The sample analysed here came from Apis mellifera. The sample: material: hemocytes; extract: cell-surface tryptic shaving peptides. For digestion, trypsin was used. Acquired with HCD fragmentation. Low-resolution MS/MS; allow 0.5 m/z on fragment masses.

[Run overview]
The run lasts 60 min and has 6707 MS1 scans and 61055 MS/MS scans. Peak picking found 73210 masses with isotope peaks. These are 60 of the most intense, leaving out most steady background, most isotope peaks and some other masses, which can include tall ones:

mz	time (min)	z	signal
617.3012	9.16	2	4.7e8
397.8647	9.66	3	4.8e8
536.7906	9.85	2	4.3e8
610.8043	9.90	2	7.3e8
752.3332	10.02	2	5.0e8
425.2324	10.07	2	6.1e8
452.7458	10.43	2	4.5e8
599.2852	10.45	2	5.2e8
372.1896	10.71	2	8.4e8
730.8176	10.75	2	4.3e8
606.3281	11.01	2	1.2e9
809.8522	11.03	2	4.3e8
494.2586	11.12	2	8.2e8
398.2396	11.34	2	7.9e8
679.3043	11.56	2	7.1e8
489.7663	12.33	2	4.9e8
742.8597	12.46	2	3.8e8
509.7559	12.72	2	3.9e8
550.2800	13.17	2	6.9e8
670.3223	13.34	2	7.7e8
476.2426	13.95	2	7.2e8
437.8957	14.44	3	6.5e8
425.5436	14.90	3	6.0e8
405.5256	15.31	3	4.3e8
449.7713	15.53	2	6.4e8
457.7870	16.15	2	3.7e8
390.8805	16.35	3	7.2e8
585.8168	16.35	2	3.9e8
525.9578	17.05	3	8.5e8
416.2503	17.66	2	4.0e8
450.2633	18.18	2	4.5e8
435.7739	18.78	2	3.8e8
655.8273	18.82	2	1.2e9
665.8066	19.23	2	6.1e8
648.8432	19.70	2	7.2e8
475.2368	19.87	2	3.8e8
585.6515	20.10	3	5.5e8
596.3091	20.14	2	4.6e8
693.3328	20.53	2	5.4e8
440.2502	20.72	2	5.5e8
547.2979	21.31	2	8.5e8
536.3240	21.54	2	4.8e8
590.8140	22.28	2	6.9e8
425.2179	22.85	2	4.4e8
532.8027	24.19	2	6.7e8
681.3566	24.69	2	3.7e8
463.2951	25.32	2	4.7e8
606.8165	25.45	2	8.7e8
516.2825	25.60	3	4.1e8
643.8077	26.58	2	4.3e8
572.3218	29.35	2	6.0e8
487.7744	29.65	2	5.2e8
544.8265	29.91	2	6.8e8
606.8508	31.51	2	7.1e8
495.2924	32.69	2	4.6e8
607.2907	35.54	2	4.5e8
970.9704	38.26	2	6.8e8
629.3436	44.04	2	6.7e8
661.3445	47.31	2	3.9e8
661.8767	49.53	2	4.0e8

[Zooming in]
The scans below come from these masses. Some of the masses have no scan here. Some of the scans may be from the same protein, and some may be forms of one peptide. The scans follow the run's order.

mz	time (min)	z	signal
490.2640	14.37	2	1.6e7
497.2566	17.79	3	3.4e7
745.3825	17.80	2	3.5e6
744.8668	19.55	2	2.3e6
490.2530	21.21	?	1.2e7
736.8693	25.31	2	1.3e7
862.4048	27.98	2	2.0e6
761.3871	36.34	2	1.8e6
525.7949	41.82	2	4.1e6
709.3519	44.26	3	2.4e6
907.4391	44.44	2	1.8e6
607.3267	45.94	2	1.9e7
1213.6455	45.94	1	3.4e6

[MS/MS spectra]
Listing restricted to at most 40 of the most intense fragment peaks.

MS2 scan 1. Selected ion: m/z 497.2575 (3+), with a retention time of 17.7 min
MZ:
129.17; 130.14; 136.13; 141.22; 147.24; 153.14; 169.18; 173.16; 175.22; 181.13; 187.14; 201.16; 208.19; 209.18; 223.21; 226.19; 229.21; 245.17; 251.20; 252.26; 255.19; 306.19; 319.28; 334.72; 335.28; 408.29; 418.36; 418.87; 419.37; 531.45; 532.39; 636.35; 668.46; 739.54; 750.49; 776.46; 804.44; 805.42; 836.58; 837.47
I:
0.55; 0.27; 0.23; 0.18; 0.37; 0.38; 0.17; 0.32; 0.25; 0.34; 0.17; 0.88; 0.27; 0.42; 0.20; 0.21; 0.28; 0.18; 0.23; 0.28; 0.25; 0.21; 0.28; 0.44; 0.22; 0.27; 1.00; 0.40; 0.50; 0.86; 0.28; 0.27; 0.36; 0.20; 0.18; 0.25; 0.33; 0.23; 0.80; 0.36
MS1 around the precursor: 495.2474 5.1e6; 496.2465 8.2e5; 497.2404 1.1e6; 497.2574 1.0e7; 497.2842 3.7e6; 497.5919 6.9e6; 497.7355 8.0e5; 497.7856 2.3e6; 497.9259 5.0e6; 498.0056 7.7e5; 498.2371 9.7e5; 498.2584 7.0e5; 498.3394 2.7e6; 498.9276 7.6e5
Interpreted peaks: 175.22 is y1; 208.19 is b2-H2O; 209.18 is b2-NH3; 226.19 is b2; 319.28 is y3; 408.29 is b4-H2O; 418.36 is y4; 418.87 is y8(2+); 531.45 is y5; 532.39 is y5 13C; 636.35 is b6-H2O; 668.46 is y6; 739.54 is y7; 836.58 is y8; 837.47 is y8 13C
Match: QPAEPMPAHIVSGR
Probability correct: 0.99
Lower-ranked matches: none found

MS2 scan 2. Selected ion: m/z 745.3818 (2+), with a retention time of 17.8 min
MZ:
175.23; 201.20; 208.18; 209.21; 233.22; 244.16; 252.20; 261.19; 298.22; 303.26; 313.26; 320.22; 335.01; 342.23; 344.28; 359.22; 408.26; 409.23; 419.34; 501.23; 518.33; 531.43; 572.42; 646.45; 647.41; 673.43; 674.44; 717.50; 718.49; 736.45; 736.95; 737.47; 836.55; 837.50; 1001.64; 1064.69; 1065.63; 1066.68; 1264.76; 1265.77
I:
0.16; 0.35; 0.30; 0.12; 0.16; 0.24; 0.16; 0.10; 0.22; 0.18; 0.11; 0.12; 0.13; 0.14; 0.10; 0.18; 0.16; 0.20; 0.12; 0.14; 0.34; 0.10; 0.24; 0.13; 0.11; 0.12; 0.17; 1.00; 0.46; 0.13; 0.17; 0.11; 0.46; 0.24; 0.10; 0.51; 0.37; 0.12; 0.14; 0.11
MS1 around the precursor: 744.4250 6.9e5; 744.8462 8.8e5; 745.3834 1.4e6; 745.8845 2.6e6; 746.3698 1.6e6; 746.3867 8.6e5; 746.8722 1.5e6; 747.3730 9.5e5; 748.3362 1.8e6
The same neutral mass as scan 1, in a different charge state and at about the same time. Recurring here: scan 1's y1, y5 and y8.
Interpreted peaks: 175.23 is y1; 208.18 is b2-H2O; 408.26 is b4-H2O; 409.23 is b4-NH3; 531.43 is y5; 736.45 is p-H2O(2+); 836.55 is y8; 837.50 is y8 13C; 1064.69 is y10; 1065.63 is y10 13C; 1264.76 is y12; 1265.77 is y12 13C
Match: QPAEPMPAHIVSGR
Probability correct: 0.90
Lower-ranked matches: none found

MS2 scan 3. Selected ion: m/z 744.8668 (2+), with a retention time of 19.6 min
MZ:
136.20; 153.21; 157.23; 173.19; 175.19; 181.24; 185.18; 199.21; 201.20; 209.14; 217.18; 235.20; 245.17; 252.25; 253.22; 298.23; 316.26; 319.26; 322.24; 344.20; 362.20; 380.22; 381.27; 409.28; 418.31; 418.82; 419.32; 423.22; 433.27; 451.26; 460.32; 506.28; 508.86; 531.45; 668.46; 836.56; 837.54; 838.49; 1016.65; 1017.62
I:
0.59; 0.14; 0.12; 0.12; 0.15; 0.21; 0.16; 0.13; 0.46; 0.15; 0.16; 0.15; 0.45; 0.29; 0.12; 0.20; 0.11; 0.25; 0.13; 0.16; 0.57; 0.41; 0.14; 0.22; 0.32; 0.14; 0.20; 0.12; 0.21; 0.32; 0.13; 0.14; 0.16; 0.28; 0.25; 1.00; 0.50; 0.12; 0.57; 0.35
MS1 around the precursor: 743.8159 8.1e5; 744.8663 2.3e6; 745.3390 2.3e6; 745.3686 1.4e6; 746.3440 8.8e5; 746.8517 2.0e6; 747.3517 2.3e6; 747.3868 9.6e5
Compared with scan 2, the neutral mass is about 1.03 Da lighter. The peaks in common include scan 2's y1, y5 and y8.
Interpreted peaks: 157.23 is y1-H2O; 175.19 is y1; 181.24 is a2; 209.14 is b2; 252.25 is a3; 319.26 is y3; 409.28 is b4; 418.31 is y4; 418.82 is y8(2+); 506.28 is b5; 531.45 is y5; 668.46 is y6; 836.56 is y8; 837.54 is y8 13C
Match: [-17.0265]-QPAEPM[+15.9949]PAHIVSGR
Probability correct: 0.99
Lower-ranked matches: none found

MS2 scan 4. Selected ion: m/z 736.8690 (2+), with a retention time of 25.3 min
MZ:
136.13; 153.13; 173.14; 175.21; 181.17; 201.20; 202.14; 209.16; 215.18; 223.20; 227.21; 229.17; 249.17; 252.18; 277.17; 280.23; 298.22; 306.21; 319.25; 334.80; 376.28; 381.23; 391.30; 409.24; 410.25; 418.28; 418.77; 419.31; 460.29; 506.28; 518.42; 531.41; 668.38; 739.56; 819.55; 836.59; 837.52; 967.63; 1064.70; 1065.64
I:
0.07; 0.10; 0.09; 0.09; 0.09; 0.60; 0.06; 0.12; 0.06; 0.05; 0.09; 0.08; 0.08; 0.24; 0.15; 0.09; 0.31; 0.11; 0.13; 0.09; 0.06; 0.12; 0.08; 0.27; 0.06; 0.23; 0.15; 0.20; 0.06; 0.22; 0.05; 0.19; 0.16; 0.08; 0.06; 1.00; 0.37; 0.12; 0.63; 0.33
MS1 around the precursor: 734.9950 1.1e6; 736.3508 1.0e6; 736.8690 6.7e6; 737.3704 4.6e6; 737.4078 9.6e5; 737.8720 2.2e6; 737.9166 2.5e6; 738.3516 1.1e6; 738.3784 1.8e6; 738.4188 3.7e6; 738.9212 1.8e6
Relative to scan 3, this peptide measures about 16.00 Da lighter. Recurring here: that scan's b5, y1, y3, y4, y5, y6, y8 and y8(2+).
Interpreted peaks: 175.21 is y1; 181.17 is a2; 209.16 is b2; 215.18 is y2-NH3; 252.18 is a3; 280.23 is b3; 319.25 is y3; 381.23 is a4; 391.30 is b4-H2O; 409.24 is b4; 410.25 is b4 13C; 418.28 is y4; 418.77 is y8(2+); 506.28 is b5; 531.41 is y5; 668.38 is y6; 739.56 is y7; 819.55 is y8-NH3; 836.59 is y8; 837.52 is y8 13C; 967.63 is y9; 1064.70 is y10; 1065.64 is y10 13C
Match: [-17.0265]-QPAEPMPAHIVSGR
Probability correct: 0.99
Lower-ranked matches: none found

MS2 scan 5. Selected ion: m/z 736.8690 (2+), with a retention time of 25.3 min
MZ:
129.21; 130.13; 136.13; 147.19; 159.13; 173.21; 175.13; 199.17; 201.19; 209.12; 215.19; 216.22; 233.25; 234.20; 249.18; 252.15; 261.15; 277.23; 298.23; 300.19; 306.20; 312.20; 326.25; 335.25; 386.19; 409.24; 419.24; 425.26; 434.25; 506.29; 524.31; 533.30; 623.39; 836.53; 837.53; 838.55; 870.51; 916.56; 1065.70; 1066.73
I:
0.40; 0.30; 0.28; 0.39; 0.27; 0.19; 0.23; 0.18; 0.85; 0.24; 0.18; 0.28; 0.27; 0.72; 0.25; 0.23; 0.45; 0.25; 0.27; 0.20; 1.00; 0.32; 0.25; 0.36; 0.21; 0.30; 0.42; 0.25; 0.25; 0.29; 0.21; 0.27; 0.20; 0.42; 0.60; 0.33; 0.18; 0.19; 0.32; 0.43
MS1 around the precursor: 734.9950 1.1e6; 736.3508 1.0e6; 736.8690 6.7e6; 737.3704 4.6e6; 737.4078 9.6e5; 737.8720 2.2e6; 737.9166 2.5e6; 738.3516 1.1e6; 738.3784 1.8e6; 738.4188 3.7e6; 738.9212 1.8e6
The same precursor as scan 4 and at about the same time. Recurring here: scan 4's b2, b4, b5, y1, y8 and y8(2+).
Interpreted peaks: 175.13 is y1; 209.12 is b2; 215.19 is y2-NH3; 252.15 is a3; 409.24 is b4; 419.24 is y8(2+); 506.29 is b5; 836.53 is y8
Match: [-17.0265]-QPAEPMPAHIVSGR
Probability correct: 0.55
Lower-ranked matches: KSNSSSFMASWLK (0.10)
More than one sequence is compatible with the scan.

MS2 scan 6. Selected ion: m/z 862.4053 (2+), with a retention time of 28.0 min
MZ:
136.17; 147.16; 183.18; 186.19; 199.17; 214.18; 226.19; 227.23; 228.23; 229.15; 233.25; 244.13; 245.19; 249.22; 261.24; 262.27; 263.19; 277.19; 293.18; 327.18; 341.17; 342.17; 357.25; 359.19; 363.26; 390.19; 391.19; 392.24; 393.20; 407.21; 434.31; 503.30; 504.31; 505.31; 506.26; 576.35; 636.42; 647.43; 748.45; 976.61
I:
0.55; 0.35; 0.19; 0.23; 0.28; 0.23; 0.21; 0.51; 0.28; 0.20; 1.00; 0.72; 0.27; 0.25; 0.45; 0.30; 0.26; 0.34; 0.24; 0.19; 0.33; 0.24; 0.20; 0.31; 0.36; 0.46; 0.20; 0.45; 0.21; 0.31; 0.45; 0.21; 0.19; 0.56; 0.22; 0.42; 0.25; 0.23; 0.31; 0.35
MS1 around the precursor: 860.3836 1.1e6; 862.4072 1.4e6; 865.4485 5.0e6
Interpreted peaks: 147.16 is y1; 233.25 is a2; 261.24 is b2; 363.26 is y3; 390.19 is b3; 434.31 is y4; 505.31 is y5 or b4; 576.35 is y6; 647.43 is y7; 748.45 is y8; 976.61 is y10
Match: LFEDNELDTAAAATDK
Probability correct: 0.99
Lower-ranked matches: none found

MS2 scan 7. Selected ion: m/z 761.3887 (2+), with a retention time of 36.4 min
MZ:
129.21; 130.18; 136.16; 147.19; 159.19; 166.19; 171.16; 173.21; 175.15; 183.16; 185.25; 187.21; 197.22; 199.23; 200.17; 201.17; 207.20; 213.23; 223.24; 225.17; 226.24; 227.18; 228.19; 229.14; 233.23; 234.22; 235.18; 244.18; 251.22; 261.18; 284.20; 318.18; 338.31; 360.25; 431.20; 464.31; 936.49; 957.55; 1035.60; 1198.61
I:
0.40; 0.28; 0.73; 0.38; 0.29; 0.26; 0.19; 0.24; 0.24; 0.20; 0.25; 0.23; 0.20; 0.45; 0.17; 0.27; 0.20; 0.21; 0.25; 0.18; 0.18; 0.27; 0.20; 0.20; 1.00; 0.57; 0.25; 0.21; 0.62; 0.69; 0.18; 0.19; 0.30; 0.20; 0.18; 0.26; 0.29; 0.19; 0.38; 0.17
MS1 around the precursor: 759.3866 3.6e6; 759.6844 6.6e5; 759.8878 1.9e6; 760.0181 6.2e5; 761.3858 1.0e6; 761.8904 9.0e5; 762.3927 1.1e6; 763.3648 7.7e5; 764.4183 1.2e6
Interpreted peaks: 129.21 is y1-H2O; 136.16 is imm. Y; 147.19 is y1; 199.23 is a2; 227.18 is b2; 234.22 is y2; 464.31 is y4; 936.49 is y8; 1035.60 is y9; 1198.61 is y10
Match: LLPYVDDLETESK
Probability correct: 0.99
Lower-ranked matches: none found

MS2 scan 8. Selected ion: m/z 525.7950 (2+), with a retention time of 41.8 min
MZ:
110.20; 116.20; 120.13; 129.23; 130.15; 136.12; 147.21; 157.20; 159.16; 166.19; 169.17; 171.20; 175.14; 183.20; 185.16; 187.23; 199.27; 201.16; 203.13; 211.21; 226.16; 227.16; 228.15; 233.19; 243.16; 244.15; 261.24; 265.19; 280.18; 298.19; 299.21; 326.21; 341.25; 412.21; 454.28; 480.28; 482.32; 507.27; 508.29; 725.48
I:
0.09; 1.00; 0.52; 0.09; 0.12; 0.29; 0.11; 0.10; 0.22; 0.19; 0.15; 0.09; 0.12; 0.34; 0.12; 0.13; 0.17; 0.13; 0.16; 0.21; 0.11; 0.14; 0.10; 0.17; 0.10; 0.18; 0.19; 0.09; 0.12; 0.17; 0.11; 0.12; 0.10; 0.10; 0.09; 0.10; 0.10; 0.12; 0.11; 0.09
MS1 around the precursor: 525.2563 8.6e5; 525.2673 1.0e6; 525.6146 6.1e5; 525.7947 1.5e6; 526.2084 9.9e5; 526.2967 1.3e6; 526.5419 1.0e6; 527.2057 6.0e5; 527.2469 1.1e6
Interpreted peaks: 116.20 is y1; 211.21 is y2-H2O; 226.16 is b2-H2O; 227.16 is b2-NH3; 244.15 is b2; 326.21 is y3; 341.25 is b3; 454.28 is b4; 725.48 is b7
Match: ENPISLAPIP
Probability correct: 0.99
Lower-ranked matches: none found

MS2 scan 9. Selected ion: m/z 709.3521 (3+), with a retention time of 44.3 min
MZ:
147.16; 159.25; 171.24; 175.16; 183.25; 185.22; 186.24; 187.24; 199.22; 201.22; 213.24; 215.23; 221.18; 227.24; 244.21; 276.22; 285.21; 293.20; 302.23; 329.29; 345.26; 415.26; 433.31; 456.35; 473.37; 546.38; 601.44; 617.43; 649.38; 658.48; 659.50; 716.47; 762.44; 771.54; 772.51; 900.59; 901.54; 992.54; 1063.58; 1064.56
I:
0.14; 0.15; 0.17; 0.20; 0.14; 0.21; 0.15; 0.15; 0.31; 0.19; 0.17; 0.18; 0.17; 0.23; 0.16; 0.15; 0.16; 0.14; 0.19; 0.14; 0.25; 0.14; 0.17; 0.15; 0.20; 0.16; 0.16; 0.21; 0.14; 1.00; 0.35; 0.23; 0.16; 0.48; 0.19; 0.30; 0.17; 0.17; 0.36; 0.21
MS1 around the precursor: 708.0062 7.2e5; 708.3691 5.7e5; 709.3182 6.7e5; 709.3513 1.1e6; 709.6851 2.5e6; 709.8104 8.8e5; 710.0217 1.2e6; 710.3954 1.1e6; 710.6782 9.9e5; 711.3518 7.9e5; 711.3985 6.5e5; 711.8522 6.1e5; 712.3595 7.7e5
Interpreted peaks: 175.16 is y1; 187.24 is b3(2+); 227.24 is b2-NH3; 244.21 is b2; 345.26 is y3; 456.35 is y4-NH3; 473.37 is y4; 601.44 is y5; 649.38 is b5; 658.48 is y6; 659.50 is y6 13C; 762.44 is b6; 771.54 is y7; 772.51 is y7 13C; 900.59 is y8; 901.54 is y8 13C; 992.54 is b8; 1063.58 is b9 or y9
Match: KDEEFLTEAYEIGQQGLR
Probability correct: 0.99
Lower-ranked matches: none found

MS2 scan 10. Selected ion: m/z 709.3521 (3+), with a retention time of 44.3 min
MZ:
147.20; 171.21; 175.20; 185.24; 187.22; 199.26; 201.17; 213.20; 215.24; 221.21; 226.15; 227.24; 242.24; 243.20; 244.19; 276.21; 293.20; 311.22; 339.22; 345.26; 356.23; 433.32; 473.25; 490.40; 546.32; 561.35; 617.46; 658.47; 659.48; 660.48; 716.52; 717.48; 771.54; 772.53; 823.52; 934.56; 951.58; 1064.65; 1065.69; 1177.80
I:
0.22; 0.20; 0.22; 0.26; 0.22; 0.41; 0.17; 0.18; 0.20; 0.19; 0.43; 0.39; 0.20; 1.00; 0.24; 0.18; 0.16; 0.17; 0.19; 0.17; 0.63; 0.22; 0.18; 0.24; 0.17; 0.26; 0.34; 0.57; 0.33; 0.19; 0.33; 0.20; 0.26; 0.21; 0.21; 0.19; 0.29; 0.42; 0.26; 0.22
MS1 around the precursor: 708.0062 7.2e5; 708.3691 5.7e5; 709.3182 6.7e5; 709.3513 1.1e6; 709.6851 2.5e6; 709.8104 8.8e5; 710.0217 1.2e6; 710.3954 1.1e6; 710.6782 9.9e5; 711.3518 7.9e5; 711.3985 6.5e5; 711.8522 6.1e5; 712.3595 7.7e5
The same precursor as scan 9 and at about the same time. The peaks in common include scan 9's b3(2+), y1, y3, y4, y6 and y7.
Interpreted peaks: 175.20 is y1; 187.22 is b3(2+); 226.15 is b2-H2O; 345.26 is y3; 356.23 is b3-NH3; 473.25 is y4; 658.47 is y6; 771.54 is y7
Match: KDEEFLTEAYEIGQQGLR
Probability correct: 0.90
Lower-ranked matches: none found

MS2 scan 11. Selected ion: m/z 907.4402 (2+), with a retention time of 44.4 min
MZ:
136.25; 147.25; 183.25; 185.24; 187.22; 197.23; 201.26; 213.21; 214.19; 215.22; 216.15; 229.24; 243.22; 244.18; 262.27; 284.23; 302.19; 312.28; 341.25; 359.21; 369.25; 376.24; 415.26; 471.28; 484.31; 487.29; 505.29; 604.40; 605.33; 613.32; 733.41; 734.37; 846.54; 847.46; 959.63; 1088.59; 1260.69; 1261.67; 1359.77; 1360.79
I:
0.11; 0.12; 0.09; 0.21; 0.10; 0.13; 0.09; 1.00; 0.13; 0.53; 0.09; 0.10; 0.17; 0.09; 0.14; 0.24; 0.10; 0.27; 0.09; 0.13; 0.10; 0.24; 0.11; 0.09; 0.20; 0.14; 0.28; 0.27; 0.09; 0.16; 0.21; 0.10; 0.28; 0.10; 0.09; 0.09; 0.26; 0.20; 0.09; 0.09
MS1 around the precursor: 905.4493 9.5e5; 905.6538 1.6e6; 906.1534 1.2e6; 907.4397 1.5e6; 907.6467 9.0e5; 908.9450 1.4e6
Interpreted peaks: 147.25 is y1; 215.22 is a2; 243.22 is b2; 262.27 is y2; 312.28 is a3; 359.21 is y3-NH3; 376.24 is y3; 487.29 is y4-H2O; 505.29 is y4; 604.40 is y5; 605.33 is y5 13C; 733.41 is y6; 734.37 is y6 13C; 846.54 is y7; 847.46 is y7 13C; 959.63 is y8; 1088.59 is y9; 1260.69 is y11; 1261.67 is y11 13C; 1359.77 is y12; 1360.79 is y12 13C
Match: ELPDVGDEILEVENDK
Probability correct: 0.99
Lower-ranked matches: none found

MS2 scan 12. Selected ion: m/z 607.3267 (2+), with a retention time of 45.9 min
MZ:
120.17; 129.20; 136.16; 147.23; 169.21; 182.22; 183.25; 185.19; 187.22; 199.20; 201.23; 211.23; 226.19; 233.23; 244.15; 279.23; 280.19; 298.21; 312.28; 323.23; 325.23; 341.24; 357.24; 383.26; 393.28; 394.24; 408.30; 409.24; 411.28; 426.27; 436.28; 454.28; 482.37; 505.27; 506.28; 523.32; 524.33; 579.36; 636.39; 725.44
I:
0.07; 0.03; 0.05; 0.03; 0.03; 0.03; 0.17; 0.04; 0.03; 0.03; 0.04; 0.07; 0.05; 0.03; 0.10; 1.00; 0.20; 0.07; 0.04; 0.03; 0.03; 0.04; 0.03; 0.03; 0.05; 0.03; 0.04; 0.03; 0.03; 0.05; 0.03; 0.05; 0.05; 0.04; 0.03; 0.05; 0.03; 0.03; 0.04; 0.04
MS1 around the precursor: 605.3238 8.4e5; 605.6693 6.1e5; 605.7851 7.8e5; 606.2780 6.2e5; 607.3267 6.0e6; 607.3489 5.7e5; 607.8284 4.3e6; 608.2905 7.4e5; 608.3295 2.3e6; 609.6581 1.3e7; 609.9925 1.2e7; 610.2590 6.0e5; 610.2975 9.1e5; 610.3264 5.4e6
Relative to scan 8, this peptide measures about 163.06 Da heavier. The peaks in common include that scan's b2, b3, b4 and b7. Moved by the same mass: scan 8's y1 to 279.23 (y2 here).
Interpreted peaks: 136.16 is imm. Y; 182.22 is y1; 226.19 is b2-H2O; 244.15 is b2; 279.23 is y2; 323.23 is b3-H2O; 341.24 is b3; 426.27 is a4; 436.28 is b4-H2O; 454.28 is b4; 523.32 is b5-H2O; 636.39 is b6-H2O; 725.44 is b7
Match: ENPISLAPIPY
Probability correct: 0.99
Lower-ranked matches: none found

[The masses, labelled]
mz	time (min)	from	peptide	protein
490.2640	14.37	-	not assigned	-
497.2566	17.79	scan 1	QPAEPMPAHIVSGR	Large ribosomal subunit protein eL21 (A0A7M7G139)
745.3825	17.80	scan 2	QPAEPMPAHIVSGR	Large ribosomal subunit protein eL21 (A0A7M7G139)
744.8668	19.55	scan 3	[-17.0265]-QPAEPM[+15.9949]PAHIVSGR	Large ribosomal subunit protein eL21 (A0A7M7G139)
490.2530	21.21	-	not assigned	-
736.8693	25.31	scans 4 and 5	[-17.0265]-QPAEPMPAHIVSGR	Large ribosomal subunit protein eL21 (A0A7M7G139)
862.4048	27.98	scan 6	LFEDNELDTAAAATDK	Calcium-transporting ATPase (A0A7M7LIA5)
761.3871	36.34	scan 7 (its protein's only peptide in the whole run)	LLPYVDDLETESK	Proteasome activator complex subunit 4A (A0A7M7FYK8) (rests on one peptide)
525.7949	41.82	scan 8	ENPISLAPIP	Large ribosomal subunit protein eL21 (A0A7M7G139)
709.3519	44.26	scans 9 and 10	KDEEFLTEAYEIGQQGLR	Calcium-transporting ATPase (A0A7M7LIA5)
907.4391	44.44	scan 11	ELPDVGDEILEVENDK	Translation initiation factor 2 isoform X1 (A0A7M7L475)
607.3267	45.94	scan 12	ENPISLAPIPY	Large ribosomal subunit protein eL21 (A0A7M7G139)
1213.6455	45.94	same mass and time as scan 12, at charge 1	ENPISLAPIPY	Large ribosomal subunit protein eL21 (A0A7M7G139)

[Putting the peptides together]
- Scans 1, 2, 3, 4, 8 and 12: 3 peptides of Large ribosomal subunit protein eL21 (726056, A0A7M7G139). These scans cover residues 131-155 of its 159 residues. Scan 5 may belong here too.
- Scans 6, 9 and 10: 2 peptides of Calcium-transporting ATPase (724440, A0A7M7LIA5). These scans cover residues 12-27 and 530-547 of its 944 residues.